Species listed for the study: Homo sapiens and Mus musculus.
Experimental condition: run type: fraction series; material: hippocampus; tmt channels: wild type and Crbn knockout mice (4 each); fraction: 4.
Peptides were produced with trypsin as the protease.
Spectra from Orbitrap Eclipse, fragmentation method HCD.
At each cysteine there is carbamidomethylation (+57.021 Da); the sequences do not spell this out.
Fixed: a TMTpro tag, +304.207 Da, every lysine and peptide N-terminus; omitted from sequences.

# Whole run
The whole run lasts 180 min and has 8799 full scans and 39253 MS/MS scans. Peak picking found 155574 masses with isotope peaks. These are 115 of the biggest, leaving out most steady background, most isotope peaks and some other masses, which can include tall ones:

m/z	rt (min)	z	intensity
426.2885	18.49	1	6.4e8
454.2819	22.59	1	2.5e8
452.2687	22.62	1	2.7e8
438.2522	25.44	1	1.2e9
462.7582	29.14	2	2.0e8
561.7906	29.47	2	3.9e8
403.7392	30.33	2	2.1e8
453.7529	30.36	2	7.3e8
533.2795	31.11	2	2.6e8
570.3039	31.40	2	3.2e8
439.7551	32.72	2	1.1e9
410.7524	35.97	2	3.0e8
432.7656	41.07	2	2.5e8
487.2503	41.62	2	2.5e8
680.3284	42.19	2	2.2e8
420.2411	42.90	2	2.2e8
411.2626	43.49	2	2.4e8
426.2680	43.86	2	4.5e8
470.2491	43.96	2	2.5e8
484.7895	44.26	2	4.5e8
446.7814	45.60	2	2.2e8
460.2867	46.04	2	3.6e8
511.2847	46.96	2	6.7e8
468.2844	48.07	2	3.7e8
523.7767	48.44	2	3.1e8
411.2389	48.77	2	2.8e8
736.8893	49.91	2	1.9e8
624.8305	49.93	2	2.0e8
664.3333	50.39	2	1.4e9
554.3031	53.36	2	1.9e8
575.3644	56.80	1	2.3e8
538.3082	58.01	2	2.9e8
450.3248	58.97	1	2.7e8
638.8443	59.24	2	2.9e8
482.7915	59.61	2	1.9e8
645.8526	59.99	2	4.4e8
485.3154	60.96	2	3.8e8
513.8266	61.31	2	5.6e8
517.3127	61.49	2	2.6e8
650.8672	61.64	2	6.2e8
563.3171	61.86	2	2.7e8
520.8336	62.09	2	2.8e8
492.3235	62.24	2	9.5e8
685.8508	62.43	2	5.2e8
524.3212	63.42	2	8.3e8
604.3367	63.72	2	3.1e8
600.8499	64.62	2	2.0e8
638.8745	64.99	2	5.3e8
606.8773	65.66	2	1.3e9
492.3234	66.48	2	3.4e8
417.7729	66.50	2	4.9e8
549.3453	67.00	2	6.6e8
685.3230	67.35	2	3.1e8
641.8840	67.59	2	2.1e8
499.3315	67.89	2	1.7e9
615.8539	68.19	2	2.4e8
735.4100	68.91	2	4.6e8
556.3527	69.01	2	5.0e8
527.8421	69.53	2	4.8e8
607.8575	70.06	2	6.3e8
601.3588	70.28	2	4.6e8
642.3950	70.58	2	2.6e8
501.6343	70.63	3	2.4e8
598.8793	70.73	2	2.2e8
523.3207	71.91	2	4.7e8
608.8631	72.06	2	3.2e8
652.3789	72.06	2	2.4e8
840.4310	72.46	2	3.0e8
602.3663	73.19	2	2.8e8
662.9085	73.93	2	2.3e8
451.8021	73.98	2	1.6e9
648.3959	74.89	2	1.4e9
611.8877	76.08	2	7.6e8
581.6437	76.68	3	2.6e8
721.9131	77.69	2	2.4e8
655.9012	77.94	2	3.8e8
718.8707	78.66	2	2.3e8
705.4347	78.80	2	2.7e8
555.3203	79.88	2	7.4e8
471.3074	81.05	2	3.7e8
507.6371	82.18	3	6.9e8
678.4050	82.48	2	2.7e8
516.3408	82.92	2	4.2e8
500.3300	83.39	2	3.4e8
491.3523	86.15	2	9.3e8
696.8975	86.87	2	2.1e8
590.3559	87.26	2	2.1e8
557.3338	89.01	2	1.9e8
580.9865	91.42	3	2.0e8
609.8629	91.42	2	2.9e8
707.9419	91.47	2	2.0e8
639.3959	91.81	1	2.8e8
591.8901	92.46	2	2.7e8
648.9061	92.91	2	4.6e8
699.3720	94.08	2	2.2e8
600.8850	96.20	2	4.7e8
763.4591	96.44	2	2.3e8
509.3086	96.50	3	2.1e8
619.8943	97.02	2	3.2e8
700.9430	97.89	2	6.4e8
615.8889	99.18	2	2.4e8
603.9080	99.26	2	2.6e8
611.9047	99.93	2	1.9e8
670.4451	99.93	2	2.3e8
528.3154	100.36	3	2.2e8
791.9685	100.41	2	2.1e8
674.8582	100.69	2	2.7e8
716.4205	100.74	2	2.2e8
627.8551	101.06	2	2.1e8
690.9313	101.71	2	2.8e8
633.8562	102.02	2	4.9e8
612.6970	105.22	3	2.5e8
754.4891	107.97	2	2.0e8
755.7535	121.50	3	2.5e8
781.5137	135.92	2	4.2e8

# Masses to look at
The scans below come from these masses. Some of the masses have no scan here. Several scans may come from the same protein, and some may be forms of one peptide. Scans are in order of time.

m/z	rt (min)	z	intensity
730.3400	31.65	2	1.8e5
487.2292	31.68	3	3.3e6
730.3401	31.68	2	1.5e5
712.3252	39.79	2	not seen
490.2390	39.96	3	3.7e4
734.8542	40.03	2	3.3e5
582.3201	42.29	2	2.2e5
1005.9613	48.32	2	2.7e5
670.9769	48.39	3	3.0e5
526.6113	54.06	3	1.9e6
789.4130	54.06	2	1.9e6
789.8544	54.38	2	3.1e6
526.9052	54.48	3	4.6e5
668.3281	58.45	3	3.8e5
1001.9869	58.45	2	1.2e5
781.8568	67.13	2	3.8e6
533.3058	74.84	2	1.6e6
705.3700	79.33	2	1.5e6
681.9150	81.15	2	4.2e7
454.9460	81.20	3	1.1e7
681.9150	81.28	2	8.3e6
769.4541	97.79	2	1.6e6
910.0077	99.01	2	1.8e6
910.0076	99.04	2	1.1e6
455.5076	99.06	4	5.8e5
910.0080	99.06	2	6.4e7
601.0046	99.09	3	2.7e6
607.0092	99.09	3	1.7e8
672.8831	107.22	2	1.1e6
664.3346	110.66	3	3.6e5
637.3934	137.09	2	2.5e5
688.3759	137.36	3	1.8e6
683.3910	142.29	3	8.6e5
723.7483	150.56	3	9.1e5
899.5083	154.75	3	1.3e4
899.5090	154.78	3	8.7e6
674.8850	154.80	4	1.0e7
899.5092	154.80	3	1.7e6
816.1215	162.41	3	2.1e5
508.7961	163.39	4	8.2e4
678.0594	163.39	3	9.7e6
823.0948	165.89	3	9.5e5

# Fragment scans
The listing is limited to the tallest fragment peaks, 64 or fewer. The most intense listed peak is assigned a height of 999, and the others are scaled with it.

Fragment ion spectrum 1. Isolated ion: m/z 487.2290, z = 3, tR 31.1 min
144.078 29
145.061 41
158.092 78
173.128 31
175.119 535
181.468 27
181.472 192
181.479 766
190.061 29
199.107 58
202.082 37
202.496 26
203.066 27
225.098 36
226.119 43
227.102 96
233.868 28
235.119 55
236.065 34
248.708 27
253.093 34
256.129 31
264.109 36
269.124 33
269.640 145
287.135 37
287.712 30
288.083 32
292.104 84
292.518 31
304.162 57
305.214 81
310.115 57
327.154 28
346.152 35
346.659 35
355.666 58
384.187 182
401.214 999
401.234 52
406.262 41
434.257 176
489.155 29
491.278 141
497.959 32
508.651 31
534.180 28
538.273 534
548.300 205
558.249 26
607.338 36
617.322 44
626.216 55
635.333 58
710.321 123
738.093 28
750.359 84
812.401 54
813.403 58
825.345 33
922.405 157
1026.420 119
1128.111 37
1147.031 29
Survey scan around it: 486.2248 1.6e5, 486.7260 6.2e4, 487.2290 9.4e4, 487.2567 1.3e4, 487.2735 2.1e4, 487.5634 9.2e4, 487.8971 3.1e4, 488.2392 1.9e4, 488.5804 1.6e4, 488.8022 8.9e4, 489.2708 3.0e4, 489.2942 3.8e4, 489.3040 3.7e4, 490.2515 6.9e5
Proposed sequence: EGGSDGDHPER
How sure: 99%
Peak annotations: 145.061 internal-GS, 158.092 y1-17, 175.119 y1, 199.107 internal-PE-28, 202.082 internal-GGS, 203.066 internal-SD, 225.098 internal-DH-28, 227.102 internal-PE, 235.119 internal-HP, 253.093 internal-DH, 269.640 y4^2+, 287.135 y2-17, 288.083 internal-DGD, 304.162 y2, 305.214 intact tag, 310.115 internal-GDH, 327.154 y5^2+, 346.659 y6-18^2+, 355.666 y6^2+, 384.187 y3-17, 401.214 y3, 406.262 a1, 434.257 b1, 491.278 b2, 538.273 y4, 548.300 b3, 607.338 a4, 617.322 b4-18, 635.333 b4, 710.321 y6, 750.359 b5, 825.345 y7, 922.405 b7, 1026.420 y10

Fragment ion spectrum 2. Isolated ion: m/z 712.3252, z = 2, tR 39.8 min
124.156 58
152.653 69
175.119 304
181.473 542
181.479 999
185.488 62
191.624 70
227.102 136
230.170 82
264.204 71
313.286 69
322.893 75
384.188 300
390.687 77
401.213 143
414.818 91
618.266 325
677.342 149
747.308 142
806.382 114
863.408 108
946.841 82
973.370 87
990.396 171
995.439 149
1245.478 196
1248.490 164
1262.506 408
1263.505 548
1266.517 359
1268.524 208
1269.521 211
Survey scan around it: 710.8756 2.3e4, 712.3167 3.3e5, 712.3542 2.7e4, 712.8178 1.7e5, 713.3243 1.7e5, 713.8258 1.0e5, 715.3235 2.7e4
Proposed sequence: ENEEGCPER
How sure: 99%
Peak annotations: 175.119 y1, 384.188 y3-17, 401.213 y3, 618.266 y5, 677.342 b3, 747.308 y6, 806.382 b4, 863.408 b5, 973.370 y8-17, 990.396 y8

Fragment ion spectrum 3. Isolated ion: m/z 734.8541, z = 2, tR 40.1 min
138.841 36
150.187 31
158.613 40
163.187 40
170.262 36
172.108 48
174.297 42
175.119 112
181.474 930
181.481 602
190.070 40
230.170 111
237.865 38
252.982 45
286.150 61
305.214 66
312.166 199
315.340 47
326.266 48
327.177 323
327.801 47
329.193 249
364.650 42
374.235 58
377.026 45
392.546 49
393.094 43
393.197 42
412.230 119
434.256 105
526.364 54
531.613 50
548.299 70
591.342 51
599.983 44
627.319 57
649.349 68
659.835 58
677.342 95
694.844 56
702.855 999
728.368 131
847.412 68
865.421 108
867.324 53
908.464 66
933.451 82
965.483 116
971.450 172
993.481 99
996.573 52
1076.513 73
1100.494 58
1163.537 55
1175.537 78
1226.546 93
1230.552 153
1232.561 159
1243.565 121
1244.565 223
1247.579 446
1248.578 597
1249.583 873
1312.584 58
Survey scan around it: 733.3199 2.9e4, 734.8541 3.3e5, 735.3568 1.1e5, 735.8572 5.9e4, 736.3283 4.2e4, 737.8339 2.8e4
Proposed sequence: ENETSQM[Oxidation]PGR
How sure: 90%
Peak annotations: 175.119 y1, 305.214 intact tag, 312.166 y3-17, 329.193 y3, 412.230 y4-64, 434.256 b1, 548.299 b2, 627.319 y6-64, 649.349 a3, 677.342 b3, 702.855 p-64^2+, 728.368 y7-64, 847.412 b5-18, 865.421 b5, 965.483 a6, 971.450 y9-64, 993.481 b6, 1076.513 b7-64

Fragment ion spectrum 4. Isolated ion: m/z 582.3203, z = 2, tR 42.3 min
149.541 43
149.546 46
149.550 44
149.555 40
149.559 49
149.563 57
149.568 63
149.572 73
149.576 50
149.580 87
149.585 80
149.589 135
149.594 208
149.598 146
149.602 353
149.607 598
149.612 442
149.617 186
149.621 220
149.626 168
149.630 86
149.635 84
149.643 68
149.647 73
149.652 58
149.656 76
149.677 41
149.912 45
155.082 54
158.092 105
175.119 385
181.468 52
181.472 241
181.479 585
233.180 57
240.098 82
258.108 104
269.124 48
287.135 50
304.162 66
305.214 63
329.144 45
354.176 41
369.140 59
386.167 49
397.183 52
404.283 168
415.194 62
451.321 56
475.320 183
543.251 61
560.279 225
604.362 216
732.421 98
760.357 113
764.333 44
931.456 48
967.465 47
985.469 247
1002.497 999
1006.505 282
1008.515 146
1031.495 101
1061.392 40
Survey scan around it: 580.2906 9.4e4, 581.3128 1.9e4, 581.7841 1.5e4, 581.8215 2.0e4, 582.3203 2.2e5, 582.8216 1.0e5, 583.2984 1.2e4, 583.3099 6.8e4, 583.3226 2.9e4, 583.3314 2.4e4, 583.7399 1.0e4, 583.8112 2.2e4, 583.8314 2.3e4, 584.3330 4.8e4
Proposed sequence: VAEQQER
How sure: 98%
Peak annotations: 158.092 y1-17, 175.119 y1, 287.135 y2-17, 304.162 y2, 305.214 intact tag, 404.283 b1, 415.194 y3-17, 475.320 b2, 543.251 y4-17, 560.279 y4, 604.362 b3, 732.421 b4, 760.357 y6

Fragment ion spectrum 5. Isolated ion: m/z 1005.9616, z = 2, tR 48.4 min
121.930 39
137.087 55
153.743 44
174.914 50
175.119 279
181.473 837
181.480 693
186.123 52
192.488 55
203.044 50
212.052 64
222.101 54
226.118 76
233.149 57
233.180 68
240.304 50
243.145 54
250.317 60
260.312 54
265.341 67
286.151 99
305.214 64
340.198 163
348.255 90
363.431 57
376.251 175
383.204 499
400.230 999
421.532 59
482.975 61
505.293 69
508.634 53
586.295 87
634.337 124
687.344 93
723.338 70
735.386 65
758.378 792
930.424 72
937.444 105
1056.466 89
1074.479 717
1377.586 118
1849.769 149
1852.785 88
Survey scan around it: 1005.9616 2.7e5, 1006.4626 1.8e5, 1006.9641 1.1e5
Proposed sequence: AEETSDSGGDATGEPGAR
How sure: 99%
Peak annotations: 175.119 y1, 226.118 internal-PGA, 286.151 y3-17, 305.214 intact tag, 348.255 a1, 376.251 b1, 383.204 y4-17, 400.230 y4, 505.293 b2, 586.295 y6, 634.337 b3, 687.344 y7, 735.386 b4, 758.378 y8, 930.424 y10, 937.444 b6, 1056.466 y12-18, 1074.479 y12, 1377.586 y15

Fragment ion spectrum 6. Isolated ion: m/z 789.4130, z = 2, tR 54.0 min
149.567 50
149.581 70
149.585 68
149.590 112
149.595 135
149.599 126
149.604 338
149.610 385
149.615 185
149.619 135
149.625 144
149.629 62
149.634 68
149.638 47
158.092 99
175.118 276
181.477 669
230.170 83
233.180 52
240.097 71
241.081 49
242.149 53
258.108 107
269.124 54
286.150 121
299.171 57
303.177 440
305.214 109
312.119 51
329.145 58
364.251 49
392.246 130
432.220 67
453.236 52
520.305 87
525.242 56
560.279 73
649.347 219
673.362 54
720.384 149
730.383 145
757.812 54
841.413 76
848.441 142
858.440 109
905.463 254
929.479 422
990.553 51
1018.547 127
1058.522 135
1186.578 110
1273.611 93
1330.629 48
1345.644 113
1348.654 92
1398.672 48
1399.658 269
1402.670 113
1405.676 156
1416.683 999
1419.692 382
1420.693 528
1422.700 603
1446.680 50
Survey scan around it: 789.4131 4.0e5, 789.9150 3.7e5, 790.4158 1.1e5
Proposed sequence: SQEAQGLQEQR
How sure: 99%
Peak annotations: 158.092 y1-17, 175.118 y1, 286.150 y2-17, 299.171 internal-QGL, 303.177 y2, 305.214 intact tag, 329.145 internal-QEA, 364.251 a1, 392.246 b1, 432.220 y3, 520.305 b2, 560.279 y4, 649.347 b3, 673.362 y5, 720.384 b4, 730.383 y6, 841.413 y7-17, 848.441 b5, 858.440 y7, 905.463 b6, 929.479 y8, 990.553 a7, 1018.547 b7, 1058.522 y9, 1186.578 y10

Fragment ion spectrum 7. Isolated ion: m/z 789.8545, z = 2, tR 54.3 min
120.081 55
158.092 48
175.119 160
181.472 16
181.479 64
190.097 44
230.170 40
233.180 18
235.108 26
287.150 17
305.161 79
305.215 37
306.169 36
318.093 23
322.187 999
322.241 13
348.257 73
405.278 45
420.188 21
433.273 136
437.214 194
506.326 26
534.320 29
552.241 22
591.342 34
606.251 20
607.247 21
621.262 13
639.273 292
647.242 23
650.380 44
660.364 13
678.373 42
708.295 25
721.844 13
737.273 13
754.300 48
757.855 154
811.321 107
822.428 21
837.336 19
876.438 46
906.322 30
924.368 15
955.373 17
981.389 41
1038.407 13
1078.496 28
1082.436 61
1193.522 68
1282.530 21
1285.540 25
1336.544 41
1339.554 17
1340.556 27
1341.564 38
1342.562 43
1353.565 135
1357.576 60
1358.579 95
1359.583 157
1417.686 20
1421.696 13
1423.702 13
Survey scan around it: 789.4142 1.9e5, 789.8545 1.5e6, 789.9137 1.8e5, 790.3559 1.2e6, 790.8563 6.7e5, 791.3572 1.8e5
Proposed sequence: QTGSM[Oxidation]DSDDFR
How sure: 99%
Peak annotations: 120.081 Imm-F, 158.092 y1-17, 175.119 y1, 305.161 y2-17, 305.215 intact tag, 318.093 internal-DSD, 322.187 y2, 405.278 a1, 420.188 y3-17, 433.273 b1, 437.214 y3, 506.326 a2, 534.320 b2, 552.241 y4, 591.342 b3, 621.262 y5-18, 639.273 y5, 650.380 a4, 660.364 b4-18, 678.373 b4, 737.273 y6-17, 754.300 y6, 757.855 p-64^2+, 837.336 y7-64, 876.438 b6-64, 924.368 y8-64, 981.389 y9-64, 1078.496 b8-64, 1082.436 y10-64, 1193.522 b9-64

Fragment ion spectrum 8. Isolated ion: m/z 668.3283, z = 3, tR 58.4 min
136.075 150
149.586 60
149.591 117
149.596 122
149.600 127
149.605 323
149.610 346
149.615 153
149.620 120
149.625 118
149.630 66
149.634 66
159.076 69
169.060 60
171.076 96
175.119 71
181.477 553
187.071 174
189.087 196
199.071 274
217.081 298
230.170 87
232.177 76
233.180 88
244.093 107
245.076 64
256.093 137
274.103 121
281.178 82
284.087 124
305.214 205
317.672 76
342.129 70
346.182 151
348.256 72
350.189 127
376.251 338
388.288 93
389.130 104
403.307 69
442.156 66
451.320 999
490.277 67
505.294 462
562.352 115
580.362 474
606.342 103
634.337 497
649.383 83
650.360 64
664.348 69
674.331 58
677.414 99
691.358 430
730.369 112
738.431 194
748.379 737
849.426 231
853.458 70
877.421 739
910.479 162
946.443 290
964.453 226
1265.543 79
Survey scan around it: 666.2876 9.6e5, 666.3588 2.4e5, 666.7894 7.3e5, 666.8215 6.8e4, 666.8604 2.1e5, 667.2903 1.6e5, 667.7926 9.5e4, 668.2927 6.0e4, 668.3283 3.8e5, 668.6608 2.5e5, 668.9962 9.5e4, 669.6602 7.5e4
Proposed sequence: AEEGGESEGDASEK
How sure: 99%
Peak annotations: 159.076 internal-AS, 169.060 internal-EG-18, 187.071 internal-EG, 189.087 internal-ES-28, 199.071 internal-ES-18, 217.081 internal-ES, 244.093 internal-EGG, 256.093 internal-GES-18, 274.103 internal-GES, 305.214 intact tag, 348.256 a1, 376.251 b1, 389.130 internal-SEGD, 451.320 y1, 505.294 b2, 562.352 y2-18, 580.362 y2, 606.342 a3, 634.337 b3, 649.383 y3-18, 691.358 b4, 730.369 b5-18, 738.431 y4, 748.379 b5, 849.426 a6, 853.458 y5, 877.421 b6, 910.479 y6, 946.443 b7-18, 964.453 b7, 1265.543 b10

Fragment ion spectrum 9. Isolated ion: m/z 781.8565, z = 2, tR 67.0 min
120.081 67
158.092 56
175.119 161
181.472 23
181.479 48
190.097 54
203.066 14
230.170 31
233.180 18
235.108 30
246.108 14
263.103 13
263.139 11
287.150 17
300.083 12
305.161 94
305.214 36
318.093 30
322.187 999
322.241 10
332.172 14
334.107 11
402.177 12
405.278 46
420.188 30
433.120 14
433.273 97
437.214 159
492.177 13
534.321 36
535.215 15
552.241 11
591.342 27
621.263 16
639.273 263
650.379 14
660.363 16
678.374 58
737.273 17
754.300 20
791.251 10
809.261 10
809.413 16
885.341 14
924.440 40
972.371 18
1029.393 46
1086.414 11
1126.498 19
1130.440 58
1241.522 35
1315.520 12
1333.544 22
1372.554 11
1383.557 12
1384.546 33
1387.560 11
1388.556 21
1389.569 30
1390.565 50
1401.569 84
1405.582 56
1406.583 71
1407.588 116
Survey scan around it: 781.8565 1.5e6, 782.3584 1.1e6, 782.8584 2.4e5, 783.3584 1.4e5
Relative to scan 7, the neutral mass is about 16.00 Da lighter. Shared peaks include that scan's b3, b4, y1, y2, y3, y4, y5 and y6.
Proposed sequence: QTGSMDSDDFR
How sure: 99%
Peak annotations: 120.081 Imm-F, 158.092 y1-17, 175.119 y1, 203.066 internal-DS, 235.108 internal-DF-28, 246.108 internal-TGS, 263.103 internal-DF, 300.083 internal-DSD-18, 305.161 y2-17, 305.214 intact tag, 318.093 internal-DSD, 322.187 y2, 334.107 internal-SMD, 405.278 a1, 420.188 y3-17, 433.120 internal-DSDD, 433.273 b1, 437.214 y3, 534.321 b2, 535.215 y4-17, 552.241 y4, 591.342 b3, 621.263 y5-18, 639.273 y5, 650.379 a4, 660.363 b4-18, 678.374 b4, 737.273 y6-17, 754.300 y6, 809.413 b5, 885.341 y7, 924.440 b6, 972.371 y8, 1029.393 y9, 1126.498 b8, 1130.440 y10, 1241.522 b9

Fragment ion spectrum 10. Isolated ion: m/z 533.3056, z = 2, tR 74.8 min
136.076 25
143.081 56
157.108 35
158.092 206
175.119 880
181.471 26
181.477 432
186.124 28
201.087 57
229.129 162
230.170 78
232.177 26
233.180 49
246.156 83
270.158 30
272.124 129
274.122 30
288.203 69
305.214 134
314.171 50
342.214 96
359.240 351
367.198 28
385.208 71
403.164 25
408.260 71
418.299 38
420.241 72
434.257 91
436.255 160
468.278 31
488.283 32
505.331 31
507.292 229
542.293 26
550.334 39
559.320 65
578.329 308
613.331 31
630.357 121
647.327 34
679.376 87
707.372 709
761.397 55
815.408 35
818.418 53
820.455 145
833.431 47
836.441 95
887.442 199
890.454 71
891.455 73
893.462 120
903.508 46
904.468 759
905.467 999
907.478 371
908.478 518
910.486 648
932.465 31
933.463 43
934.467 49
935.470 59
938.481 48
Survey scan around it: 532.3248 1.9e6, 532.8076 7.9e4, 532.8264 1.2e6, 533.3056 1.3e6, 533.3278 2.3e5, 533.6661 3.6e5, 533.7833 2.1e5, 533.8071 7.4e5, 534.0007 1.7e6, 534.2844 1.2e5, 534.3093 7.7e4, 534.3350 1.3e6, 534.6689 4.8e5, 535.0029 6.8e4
Proposed sequence: MAAELAR
How sure: 95%
Peak annotations: 157.108 y1-18, 158.092 y1-17, 175.119 y1, 229.129 y2-17, 246.156 y2, 272.124 internal-AAE, 305.214 intact tag, 314.171 internal-AEL, 342.214 y3-17, 359.240 y3, 385.208 internal-AAEL, 408.260 a1, 436.255 b1, 488.283 y4, 507.292 b2, 542.293 y5-17, 550.334 a3, 559.320 y5, 578.329 b3, 613.331 y6-17, 630.357 y6, 679.376 a4, 707.372 b4, 820.455 b5

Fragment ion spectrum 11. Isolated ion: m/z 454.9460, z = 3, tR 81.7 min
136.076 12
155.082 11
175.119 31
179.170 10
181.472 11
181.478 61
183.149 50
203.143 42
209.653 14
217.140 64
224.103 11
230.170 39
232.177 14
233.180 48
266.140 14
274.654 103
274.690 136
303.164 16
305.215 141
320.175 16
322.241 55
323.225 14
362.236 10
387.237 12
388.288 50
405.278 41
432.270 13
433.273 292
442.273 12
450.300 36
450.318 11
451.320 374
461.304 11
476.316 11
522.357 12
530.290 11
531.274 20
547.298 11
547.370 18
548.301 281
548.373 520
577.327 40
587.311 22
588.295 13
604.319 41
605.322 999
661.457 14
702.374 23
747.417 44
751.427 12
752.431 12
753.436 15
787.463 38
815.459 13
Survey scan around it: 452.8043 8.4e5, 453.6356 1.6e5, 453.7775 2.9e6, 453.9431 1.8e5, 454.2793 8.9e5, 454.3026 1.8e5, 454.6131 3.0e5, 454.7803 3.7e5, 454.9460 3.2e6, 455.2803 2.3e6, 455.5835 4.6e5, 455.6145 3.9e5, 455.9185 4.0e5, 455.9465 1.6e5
Proposed sequence: QDGPLPK
How sure: 99%
Peak annotations: 155.082 internal-GP, 274.690 y2^2+, 305.215 intact tag, 405.278 a1, 433.273 b1, 451.320 y1, 530.290 b2-18, 531.274 b2-17, 548.301 b2, 548.373 y2, 577.327 a3, 587.311 b3-18, 588.295 b3-17, 605.322 b3, 661.457 y3, 702.374 b4, 787.463 a5, 815.459 b5

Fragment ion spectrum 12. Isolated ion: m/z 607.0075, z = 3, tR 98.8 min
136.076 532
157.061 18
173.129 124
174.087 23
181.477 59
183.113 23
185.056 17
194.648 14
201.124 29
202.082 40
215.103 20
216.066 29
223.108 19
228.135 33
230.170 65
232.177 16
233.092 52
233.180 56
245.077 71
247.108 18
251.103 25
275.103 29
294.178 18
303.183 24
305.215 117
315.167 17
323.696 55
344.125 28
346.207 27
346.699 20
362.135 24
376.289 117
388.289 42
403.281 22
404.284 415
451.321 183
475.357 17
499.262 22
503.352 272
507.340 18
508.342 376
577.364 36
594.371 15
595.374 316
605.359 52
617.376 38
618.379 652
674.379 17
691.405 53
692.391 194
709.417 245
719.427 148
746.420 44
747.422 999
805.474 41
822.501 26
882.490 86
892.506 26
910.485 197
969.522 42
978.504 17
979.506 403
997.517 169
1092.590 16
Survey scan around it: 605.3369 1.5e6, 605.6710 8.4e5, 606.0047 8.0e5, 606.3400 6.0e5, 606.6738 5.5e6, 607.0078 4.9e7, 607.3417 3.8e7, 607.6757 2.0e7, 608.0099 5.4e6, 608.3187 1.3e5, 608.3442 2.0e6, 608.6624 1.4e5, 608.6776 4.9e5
Proposed sequence: VVDEYSLNSGK
How sure: 99%
Peak annotations: 136.076 Imm-Y, 173.129 internal-SL-28, 174.087 internal-NS-28, 183.113 internal-SL-18, 201.124 internal-SL, 202.082 internal-NS, 215.103 internal-VD, 223.108 internal-YS-28, 228.135 internal-LN, 233.092 internal-YS-18, 245.077 internal-DE, 251.103 internal-YS, 305.215 intact tag, 315.167 internal-SLN, 346.207 y4-18^2+, 346.699 y4-17^2+, 376.289 a1, 404.284 b1, 451.321 y1, 475.357 a2, 503.352 b2, 508.342 y2, 577.364 y3-18, 595.374 y3, 618.379 b3, 691.405 y4-18, 692.391 y4-17, 709.417 y4, 719.427 a4, 747.422 b4, 805.474 y5-17, 822.501 y5, 882.490 a5, 892.506 y6-17, 910.485 b5, 969.522 a6, 979.506 b6-18, 997.517 b6, 1092.590 b7-18

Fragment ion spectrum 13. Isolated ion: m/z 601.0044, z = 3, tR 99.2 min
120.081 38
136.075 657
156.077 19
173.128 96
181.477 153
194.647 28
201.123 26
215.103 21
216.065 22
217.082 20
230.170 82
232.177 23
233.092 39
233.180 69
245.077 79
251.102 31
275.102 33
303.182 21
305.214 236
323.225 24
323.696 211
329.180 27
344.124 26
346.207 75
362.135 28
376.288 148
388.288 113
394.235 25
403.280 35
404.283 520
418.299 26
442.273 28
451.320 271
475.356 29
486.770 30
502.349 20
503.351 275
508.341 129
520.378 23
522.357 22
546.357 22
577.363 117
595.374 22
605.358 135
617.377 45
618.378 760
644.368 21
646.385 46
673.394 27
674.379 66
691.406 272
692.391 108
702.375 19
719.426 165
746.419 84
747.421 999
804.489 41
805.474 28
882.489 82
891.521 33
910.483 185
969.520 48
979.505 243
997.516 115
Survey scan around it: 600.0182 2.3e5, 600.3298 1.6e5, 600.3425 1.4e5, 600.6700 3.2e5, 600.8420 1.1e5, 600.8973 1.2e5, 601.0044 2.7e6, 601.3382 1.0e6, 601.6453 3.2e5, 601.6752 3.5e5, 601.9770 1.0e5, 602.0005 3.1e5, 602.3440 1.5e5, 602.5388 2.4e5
Relative to scan 12, the neutral mass is about 18.01 Da lighter. Recurring here: that scan's b1, b2, b3, b4, b5, b6, y1 and y2. Shifted by that mass: that scan's y3 to 577.363, y4 to 691.406, y5 to 804.489.
Proposed sequence: VVDEYSLNS[Dehydrated]GK
How sure: 85%
Peak annotations: 136.075 Imm-Y, 173.128 internal-SL-28, 201.123 internal-SL, 215.103 internal-VD, 217.082 internal-DE-28, 233.092 internal-YS-18, 245.077 internal-DE, 251.102 internal-YS, 305.214 intact tag, 346.207 y4^2+, 376.288 a1, 394.235 y5-17^2+, 404.283 b1, 451.320 y1, 475.356 a2, 503.351 b2, 508.341 y2, 577.363 y3, 618.378 b3, 673.394 y4-18, 674.379 y4-17, 691.406 y4, 719.426 a4, 747.421 b4, 804.489 y5, 882.489 a5, 891.521 y6, 910.483 b5, 969.520 a6, 979.505 b6-18, 997.516 b6

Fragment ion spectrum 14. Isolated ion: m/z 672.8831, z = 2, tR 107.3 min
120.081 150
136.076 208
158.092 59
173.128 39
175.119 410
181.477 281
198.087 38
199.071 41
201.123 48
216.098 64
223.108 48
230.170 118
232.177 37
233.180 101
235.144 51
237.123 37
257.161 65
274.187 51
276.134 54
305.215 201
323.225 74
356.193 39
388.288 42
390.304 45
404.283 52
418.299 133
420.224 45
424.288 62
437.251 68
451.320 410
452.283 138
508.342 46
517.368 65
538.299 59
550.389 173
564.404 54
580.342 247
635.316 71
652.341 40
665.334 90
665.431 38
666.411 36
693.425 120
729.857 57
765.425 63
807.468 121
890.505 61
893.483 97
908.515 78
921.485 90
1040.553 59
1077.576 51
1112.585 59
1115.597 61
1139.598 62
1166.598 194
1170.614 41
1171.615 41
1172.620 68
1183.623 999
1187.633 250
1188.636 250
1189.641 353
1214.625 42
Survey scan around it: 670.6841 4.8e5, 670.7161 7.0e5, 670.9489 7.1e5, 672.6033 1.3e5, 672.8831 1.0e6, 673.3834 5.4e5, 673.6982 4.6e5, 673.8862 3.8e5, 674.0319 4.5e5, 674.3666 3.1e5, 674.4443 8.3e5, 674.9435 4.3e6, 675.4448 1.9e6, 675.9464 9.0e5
Proposed sequence: FQINTYVR
How sure: 99%
Peak annotations: 120.081 Imm-F, 136.076 Imm-Y, 158.092 y1-17, 175.119 y1, 257.161 y2-17, 274.187 y2, 305.215 intact tag, 356.193 internal-QIN, 420.224 y3-17, 424.288 a1, 437.251 y3, 452.283 b1, 538.299 y4, 580.342 b2, 635.316 y5-17, 652.341 y5, 665.431 a3, 693.425 b3, 765.425 y6, 807.468 b4, 890.505 b5-18, 893.483 y7, 908.515 b5

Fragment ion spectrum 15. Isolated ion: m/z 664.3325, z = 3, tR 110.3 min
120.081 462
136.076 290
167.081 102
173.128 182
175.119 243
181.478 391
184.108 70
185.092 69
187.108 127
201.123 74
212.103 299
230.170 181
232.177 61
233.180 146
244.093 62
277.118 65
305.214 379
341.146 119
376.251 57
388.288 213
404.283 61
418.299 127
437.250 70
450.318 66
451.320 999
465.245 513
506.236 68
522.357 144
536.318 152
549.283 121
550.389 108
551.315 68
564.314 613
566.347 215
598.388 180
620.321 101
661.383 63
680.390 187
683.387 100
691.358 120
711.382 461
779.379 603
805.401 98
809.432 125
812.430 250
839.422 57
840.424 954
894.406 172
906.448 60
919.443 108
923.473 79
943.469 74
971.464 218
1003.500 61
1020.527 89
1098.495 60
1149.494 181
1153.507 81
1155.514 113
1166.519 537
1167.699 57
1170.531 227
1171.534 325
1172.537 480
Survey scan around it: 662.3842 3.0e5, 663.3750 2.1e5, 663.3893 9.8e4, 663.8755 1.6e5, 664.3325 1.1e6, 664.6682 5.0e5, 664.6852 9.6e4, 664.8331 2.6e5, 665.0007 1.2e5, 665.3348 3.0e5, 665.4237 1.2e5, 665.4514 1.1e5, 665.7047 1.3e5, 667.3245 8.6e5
Proposed sequence: CVFEMPNENDK
How sure: 99%
Peak annotations: 120.081 Imm-F, 184.108 internal-PN-28, 212.103 internal-PN, 244.093 internal-NE, 277.118 internal-FE, 305.214 intact tag, 341.146 internal-PNE, 437.250 a1, 451.320 y1, 465.245 b1, 536.318 a2, 564.314 b2, 566.347 y2, 680.390 y3, 683.387 a3, 711.382 b3, 809.432 y4, 812.430 a4, 840.424 b4, 906.448 y5-17, 923.473 y5, 943.469 a5, 971.464 b5, 1003.500 y6-17, 1020.527 y6
Probable co-eluting peptide: EDAANNYAR (2+), giving 175.119 y1, 549.283 b2, 620.321 b3, 691.358 b4, 779.379 y7, 805.401 b5, 894.406 y8, 919.443 b6

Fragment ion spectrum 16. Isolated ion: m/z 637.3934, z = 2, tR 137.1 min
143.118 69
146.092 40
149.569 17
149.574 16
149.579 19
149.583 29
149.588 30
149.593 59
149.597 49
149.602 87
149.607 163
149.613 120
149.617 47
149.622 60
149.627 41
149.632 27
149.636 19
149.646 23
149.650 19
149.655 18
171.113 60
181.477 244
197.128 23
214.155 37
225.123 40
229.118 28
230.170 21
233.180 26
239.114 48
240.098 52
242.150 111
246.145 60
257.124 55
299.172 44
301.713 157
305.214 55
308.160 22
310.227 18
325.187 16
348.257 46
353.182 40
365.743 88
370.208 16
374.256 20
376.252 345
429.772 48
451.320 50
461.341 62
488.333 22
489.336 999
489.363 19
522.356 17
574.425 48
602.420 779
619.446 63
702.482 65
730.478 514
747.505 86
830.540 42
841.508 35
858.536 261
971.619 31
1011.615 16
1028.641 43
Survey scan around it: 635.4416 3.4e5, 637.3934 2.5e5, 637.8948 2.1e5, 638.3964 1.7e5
Proposed sequence: AILQQLGLN
How sure: 99%
Peak annotations: 143.118 internal-LG-28, 171.113 internal-LG, 214.155 internal-LQ-28, 229.118 y2-17, 242.150 internal-LQ, 246.145 y2, 257.124 internal-QQ, 299.172 internal-QLG, 305.214 intact tag, 348.257 a1, 370.208 internal-LQQ, 376.252 b1, 461.341 a2, 489.336 b2, 574.425 a3, 602.420 b3, 702.482 a4, 730.478 b4, 830.540 a5, 841.508 b5-17, 858.536 b5, 971.619 b6, 1011.615 b7-17, 1028.641 b7

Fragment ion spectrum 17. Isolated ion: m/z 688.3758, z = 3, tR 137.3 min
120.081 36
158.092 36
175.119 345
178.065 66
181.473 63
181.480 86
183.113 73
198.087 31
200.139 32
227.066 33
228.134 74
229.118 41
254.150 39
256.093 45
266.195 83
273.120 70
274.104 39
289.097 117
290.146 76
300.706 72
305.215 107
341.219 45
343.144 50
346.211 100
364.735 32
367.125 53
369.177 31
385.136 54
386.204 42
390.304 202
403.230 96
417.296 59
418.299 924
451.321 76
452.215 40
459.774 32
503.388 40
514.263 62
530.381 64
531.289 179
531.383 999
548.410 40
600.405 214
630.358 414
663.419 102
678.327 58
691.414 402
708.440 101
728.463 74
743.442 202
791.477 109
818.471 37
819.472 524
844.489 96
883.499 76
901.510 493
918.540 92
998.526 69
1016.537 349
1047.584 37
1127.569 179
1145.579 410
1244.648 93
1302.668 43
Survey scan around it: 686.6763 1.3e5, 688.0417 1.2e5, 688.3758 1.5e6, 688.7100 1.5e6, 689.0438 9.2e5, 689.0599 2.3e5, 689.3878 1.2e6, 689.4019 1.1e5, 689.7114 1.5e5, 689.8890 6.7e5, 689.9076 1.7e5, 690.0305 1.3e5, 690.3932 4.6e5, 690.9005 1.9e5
Proposed sequence: ILCQVEDGTIVQLDR
How sure: 99%
Peak annotations: 158.092 y1-17, 175.119 y1, 200.139 internal-QV-28, 228.134 internal-QV, 229.118 internal-VE, 256.093 internal-DGT-18, 273.120 y2-17, 274.104 internal-DGT, 289.097 internal-CQ, 290.146 y2, 305.215 intact tag, 341.219 internal-IVQ, 386.204 y3-17, 390.304 a1, 403.230 y3, 418.299 b1, 503.388 a2, 514.263 y4-17, 531.289 y4, 531.383 b2, 630.358 y5, 663.419 a3, 691.414 b3, 743.442 y6, 791.477 a4, 819.472 b4, 844.489 y7, 883.499 y8-18, 901.510 y8, 918.540 b5, 998.526 y9-18, 1016.537 y9, 1047.584 b6, 1127.569 y10-18, 1145.579 y10, 1244.648 y11, 1302.668 b9-18

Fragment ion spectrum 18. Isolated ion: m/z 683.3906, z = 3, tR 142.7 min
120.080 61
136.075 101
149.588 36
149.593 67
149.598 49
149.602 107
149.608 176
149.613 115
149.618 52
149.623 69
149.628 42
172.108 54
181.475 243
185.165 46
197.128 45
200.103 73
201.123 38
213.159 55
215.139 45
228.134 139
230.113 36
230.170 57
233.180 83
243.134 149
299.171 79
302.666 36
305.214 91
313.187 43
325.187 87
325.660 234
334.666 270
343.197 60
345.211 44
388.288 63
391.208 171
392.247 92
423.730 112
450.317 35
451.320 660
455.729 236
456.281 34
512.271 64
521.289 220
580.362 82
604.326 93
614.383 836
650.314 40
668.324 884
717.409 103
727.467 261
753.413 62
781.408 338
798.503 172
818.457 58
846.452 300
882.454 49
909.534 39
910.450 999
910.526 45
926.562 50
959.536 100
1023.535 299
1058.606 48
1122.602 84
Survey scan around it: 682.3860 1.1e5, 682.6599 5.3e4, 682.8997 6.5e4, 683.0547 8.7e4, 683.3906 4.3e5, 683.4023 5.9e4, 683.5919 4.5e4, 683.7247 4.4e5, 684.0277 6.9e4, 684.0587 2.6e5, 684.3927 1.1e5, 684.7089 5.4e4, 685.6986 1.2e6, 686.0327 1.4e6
Proposed sequence: SEM[Oxidation]LEIVQAIYK
How sure: 99%
Peak annotations: 136.075 Imm-Y, 172.108 internal-QA-28, 185.165 internal-IV-28, 200.103 internal-QA, 213.159 internal-IV, 215.139 internal-LE-28, 228.134 internal-VQ, 243.134 internal-LE, 299.171 internal-VQA, 305.214 intact tag, 313.187 internal-QAI, 392.247 b1, 451.320 y1, 521.289 b2, 604.326 b3-64, 614.383 y2, 650.314 b3-18, 668.324 b3, 717.409 b4-64, 727.467 y3, 753.413 a4, 781.408 b4, 798.503 y4, 846.452 b5-64, 882.454 a5, 909.534 y5-17, 910.450 b5, 926.562 y5, 959.536 b6-64, 1023.535 b6, 1058.606 b7-64, 1122.602 b7

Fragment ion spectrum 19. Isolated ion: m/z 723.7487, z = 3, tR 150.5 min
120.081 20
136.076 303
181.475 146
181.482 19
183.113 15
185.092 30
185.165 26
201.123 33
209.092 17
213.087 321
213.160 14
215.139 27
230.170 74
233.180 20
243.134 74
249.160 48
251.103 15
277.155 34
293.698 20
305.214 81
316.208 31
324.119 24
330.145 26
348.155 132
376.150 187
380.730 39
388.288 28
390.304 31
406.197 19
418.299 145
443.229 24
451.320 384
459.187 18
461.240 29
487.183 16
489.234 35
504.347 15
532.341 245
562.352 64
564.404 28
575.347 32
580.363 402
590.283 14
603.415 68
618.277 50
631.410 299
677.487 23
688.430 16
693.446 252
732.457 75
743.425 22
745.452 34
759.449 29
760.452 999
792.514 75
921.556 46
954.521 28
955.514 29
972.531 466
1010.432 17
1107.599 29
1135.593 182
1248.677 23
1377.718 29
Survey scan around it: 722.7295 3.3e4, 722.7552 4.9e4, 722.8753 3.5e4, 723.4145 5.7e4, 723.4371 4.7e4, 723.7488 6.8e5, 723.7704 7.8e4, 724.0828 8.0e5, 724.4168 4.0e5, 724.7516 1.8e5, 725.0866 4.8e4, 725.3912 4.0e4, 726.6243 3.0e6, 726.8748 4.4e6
Proposed sequence: LNVEPDYLEVLEK
How sure: 99%
Peak annotations: 136.076 Imm-Y, 185.092 internal-PD-28, 185.165 internal-VL-28, 213.087 internal-PD, 213.160 internal-VL, 215.139 internal-LE-28, 243.134 internal-LE, 249.160 internal-YL-28, 277.155 internal-YL, 305.214 intact tag, 376.150 internal-PDY, 390.304 a1, 406.197 internal-YLE, 418.299 b1, 451.320 y1, 489.234 internal-PDYL, 504.347 a2, 532.341 b2, 562.352 y2-18, 580.363 y2, 603.415 a3, 618.277 internal-PDYLE, 631.410 b3, 693.446 y3, 732.457 a4, 743.425 b4-17, 760.452 b4, 792.514 y4, 921.556 y5, 954.521 b6-18, 972.531 b6, 1107.599 a7, 1135.593 b7, 1248.677 b8, 1377.718 b9

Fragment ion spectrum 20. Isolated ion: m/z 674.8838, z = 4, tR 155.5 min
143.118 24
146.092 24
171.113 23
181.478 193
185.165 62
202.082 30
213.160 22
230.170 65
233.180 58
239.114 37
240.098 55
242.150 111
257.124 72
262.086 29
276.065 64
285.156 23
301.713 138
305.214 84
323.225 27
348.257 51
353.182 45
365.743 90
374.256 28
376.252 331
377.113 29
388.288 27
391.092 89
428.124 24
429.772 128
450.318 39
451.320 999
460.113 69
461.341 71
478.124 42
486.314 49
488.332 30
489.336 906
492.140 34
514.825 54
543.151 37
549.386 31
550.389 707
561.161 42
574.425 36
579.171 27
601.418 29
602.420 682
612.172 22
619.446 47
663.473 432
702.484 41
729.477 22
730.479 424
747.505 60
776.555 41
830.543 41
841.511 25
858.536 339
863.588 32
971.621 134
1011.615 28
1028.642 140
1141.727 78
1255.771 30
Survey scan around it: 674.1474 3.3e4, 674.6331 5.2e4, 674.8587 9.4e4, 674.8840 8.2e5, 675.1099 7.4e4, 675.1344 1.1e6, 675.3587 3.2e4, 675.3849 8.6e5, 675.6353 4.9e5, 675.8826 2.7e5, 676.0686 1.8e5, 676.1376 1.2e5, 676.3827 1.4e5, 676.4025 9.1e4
Compared with scan 16, this peptide measures about 1422.73 Da heavier. Recurring here: scan 16's b1, b2, b3, b4, b5, b6 and b7.
Proposed sequence: AILQQLGLNSTCDDSILVK
How sure: 99%
Peak annotations: 143.118 internal-LG-28, 171.113 internal-LG, 185.165 internal-LV-28, 202.082 internal-NS, 213.160 internal-LV, 242.150 internal-LQ, 257.124 internal-QQ, 262.086 internal-TC, 276.065 internal-CD, 285.156 internal-GLN, 305.214 intact tag, 348.257 a1, 376.252 b1, 377.113 internal-TCD, 391.092 internal-CDD, 451.320 y1, 461.341 a2, 478.124 internal-CDDS, 489.336 b2, 492.140 internal-TCDD, 550.389 y2, 574.425 a3, 602.420 b3, 663.473 y3, 702.484 a4, 730.479 b4, 776.555 y4, 830.543 a5, 841.511 b5-17, 858.536 b5, 863.588 y5, 971.621 b6, 1011.615 b7-17, 1028.642 b7, 1141.727 b8, 1255.771 b9

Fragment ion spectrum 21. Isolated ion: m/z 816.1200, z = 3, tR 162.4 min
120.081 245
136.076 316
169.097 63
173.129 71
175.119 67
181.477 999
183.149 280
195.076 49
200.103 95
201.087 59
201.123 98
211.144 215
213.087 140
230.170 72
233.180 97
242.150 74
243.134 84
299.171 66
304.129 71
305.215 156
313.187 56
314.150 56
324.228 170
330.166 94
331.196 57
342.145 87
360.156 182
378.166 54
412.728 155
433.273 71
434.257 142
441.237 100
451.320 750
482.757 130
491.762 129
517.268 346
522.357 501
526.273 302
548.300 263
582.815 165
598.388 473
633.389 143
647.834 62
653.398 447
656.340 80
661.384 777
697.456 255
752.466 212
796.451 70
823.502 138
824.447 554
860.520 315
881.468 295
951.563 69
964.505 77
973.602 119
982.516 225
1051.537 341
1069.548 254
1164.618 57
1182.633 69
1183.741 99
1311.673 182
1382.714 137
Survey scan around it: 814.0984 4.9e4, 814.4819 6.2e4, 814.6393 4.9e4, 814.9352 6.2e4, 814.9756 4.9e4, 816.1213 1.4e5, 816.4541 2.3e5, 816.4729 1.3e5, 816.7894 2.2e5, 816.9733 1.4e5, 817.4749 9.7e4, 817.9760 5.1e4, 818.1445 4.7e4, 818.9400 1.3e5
Proposed sequence: ENLYGTSLEAIQAVMAK
How sure: 99%
Peak annotations: 136.076 Imm-Y, 173.129 internal-SL-28, 200.103 internal-QA, 201.087 internal-EA, 201.123 internal-SL, 242.150 internal-IQ, 243.134 internal-LE, 299.171 internal-QAV, 305.215 intact tag, 313.187 internal-AIQ, 330.166 internal-SLE, 434.257 b1, 451.320 y1, 522.357 y2, 548.300 b2, 633.389 a3, 653.398 y3, 661.384 b3, 752.466 y4, 796.451 a4, 823.502 y5, 824.447 b4, 881.468 b5, 951.563 y6, 964.505 b6-18, 982.516 b6, 1051.537 b7-18, 1069.548 b7, 1164.618 b8-18, 1182.633 b8, 1311.673 b9, 1382.714 b10

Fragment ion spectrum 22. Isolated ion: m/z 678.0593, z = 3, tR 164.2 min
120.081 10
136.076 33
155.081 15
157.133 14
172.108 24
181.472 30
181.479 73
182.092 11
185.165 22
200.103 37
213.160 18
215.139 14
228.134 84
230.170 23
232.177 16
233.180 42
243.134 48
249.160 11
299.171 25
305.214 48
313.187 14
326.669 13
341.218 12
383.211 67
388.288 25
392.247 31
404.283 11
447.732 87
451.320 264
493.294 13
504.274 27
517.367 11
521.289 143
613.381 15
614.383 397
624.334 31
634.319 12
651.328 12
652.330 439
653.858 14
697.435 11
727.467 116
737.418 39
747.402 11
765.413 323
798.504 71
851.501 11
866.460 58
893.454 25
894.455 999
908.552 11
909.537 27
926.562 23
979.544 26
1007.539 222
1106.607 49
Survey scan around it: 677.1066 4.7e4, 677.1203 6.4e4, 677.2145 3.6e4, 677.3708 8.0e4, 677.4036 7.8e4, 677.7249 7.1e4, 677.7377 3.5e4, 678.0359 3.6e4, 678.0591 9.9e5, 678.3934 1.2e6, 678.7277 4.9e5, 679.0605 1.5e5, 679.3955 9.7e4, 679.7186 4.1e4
Relative to scan 18, the neutral mass is about 15.99 Da lighter. Shared peaks include scan 18's b1, b2, y1, y2, y3, y4 and y5. Moved by the same mass: that scan's b3 to 652.330, b4 to 765.413, b5 to 894.455, b6 to 1007.539, b7 to 1106.607.
Proposed sequence: SEMLEIVQAIYK
How sure: 99%
Peak annotations: 136.076 Imm-Y, 172.108 internal-QA-28, 185.165 internal-IV-28, 200.103 internal-QA, 213.160 internal-IV, 215.139 internal-LE-28, 228.134 internal-VQ, 243.134 internal-LE, 299.171 internal-VQA, 305.214 intact tag, 313.187 internal-QAI, 341.218 internal-IVQ, 392.247 b1, 451.320 y1, 493.294 a2, 521.289 b2, 614.383 y2, 624.334 a3, 634.319 b3-18, 652.330 b3, 727.467 y3, 737.418 a4, 747.402 b4-18, 765.413 b4, 798.504 y4, 866.460 a5, 894.455 b5, 909.537 y5-17, 926.562 y5, 979.544 a6, 1007.539 b6, 1106.607 b7

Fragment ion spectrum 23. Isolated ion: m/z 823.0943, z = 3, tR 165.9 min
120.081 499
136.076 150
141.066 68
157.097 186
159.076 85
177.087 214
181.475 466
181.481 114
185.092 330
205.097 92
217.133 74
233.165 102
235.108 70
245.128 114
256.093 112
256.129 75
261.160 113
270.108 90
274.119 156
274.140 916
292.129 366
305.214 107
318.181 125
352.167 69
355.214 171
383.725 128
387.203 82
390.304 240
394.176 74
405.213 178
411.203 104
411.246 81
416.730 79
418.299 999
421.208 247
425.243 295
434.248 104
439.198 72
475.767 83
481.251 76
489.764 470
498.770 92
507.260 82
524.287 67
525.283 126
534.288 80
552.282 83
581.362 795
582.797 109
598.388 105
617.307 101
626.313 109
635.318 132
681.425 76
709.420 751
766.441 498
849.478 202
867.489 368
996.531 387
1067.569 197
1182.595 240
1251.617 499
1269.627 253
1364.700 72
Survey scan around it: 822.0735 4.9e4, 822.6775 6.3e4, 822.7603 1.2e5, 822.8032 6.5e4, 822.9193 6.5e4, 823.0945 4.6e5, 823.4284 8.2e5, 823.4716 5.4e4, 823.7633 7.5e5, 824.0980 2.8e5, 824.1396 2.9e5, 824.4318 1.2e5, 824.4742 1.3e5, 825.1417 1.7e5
Proposed sequence: IYQGTEADSIFSGFLIFPSA
How sure: 99%
Peak annotations: 120.081 Imm-F, 136.076 Imm-Y, 157.097 internal-PS-28, 159.076 y2-18, 177.087 y2, 185.092 internal-PS, 205.097 internal-GF, 217.133 internal-FP-28, 233.165 internal-IF-28, 235.108 internal-FS, 245.128 internal-FP, 256.129 y3-18, 261.160 internal-IF, 274.140 y3, 292.129 internal-YQ, 305.214 intact tag, 318.181 internal-GFL, 390.304 a1, 405.213 internal-IFSG, 418.299 b1, 421.208 y4, 439.198 internal-FSGF, 534.288 y5, 581.362 b2, 681.425 a3, 709.420 b3, 766.441 b4, 849.478 b5-18, 867.489 b5, 996.531 b6, 1067.569 b7, 1182.595 b8, 1251.617 b9-18, 1269.627 b9, 1364.700 b10-18

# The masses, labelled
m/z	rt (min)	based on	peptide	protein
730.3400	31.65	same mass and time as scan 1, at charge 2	EGGSDGDHPER	Htatsf1
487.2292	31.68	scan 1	EGGSDGDHPER	Htatsf1
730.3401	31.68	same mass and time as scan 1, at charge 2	EGGSDGDHPER	Htatsf1
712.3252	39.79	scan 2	ENEEGCPER	Htatsf1
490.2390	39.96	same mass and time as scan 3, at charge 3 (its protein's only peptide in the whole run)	ENETSQM[Oxidation]PGR	Erich5 (rests on one peptide)
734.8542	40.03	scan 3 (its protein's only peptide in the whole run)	ENETSQM[Oxidation]PGR	Erich5 (rests on one peptide)
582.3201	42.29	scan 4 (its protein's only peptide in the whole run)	VAEQQER	Pbrm1 (or a close relative) (rests on one peptide)
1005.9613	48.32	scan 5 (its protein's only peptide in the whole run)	AEETSDSGGDATGEPGAR	Tmub2 (rests on one peptide)
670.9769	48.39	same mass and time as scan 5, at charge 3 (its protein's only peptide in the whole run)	AEETSDSGGDATGEPGAR	Tmub2 (rests on one peptide)
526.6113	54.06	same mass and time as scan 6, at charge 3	SQEAQGLQEQR	Golga2
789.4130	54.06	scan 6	SQEAQGLQEQR	Golga2
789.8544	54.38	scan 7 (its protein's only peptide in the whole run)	QTGSM[Oxidation]DSDDFR	Actn4 (rests on one peptide)
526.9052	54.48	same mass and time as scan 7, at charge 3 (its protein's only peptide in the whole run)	QTGSM[Oxidation]DSDDFR	Actn4 (rests on one peptide)
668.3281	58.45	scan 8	AEEGGESEGDASEK	Htatsf1
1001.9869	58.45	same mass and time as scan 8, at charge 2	AEEGGESEGDASEK	Htatsf1
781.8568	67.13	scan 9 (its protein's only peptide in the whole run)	QTGSMDSDDFR	Actn4 (rests on one peptide)
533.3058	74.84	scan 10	MAAELAR	Golga2
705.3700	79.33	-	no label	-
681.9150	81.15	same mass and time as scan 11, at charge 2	QDGPLPK	Vapa
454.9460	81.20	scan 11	QDGPLPK	Vapa
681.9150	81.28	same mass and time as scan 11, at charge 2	QDGPLPK	Vapa
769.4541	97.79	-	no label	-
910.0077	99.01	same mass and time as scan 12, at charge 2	VVDEYSLNSGK	Hk1
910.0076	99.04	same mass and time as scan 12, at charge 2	VVDEYSLNSGK	Hk1
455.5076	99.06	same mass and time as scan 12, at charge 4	VVDEYSLNSGK	Hk1
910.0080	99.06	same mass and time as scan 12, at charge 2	VVDEYSLNSGK	Hk1
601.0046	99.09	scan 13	VVDEYSLNS[Dehydrated]GK	Hk1
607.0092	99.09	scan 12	VVDEYSLNSGK	Hk1
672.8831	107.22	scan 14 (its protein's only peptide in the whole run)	FQINTYVR	Scarb2 (rests on one peptide)
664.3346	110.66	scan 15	CVFEMPNENDK	Vapa
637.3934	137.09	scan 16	AILQQLGLN	Hk1
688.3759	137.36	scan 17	ILCQVEDGTIVQLDR	Dgki
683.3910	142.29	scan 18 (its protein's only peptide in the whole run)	SEM[Oxidation]LEIVQAIYK	Hpcal1 (rests on one peptide)
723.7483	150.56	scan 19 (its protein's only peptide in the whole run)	LNVEPDYLEVLEK	Slitrk5 (rests on one peptide)
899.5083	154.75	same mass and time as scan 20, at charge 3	AILQQLGLNSTCDDSILVK	Hk1
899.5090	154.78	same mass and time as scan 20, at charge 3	AILQQLGLNSTCDDSILVK	Hk1
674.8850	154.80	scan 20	AILQQLGLNSTCDDSILVK	Hk1
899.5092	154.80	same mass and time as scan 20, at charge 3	AILQQLGLNSTCDDSILVK	Hk1
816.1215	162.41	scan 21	ENLYGTSLEAIQAVMAK	Mpp3
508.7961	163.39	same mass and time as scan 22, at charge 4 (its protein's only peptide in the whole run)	SEMLEIVQAIYK	Hpcal1 (rests on one peptide)
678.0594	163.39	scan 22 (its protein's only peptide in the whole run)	SEMLEIVQAIYK	Hpcal1 (rests on one peptide)
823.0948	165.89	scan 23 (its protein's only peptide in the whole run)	IYQGTEADSIFSGFLIFPSA	C1qa (rests on one peptide)

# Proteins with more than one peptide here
- Scans 1, 2 and 8: 3 peptides of 17S U2 SnRNP complex component HTATSF1 (Htatsf1, Q8BGC0). These scans cover residues 435-448, 452-462 and 472-480 of its 757 residues.
- Scans 6 and 10: 2 peptides of Golgin subfamily A member 2 (Golga2, Q921M4). These scans cover residues 602-612 and 666-672 of its 999 residues.
- Scans 11 and 15: 2 peptides of Vesicle-associated membrane protein-associated protein A (Vapa, Q9WV55). These scans cover residues 128-138 and 155-161 of its 249 residues.
- Scans 12, 13, 16 and 20: 3 peptides of Hexokinase-1 (Hk1, P17710). These scans cover residues 784-794 and 858-876 of its 974 residues.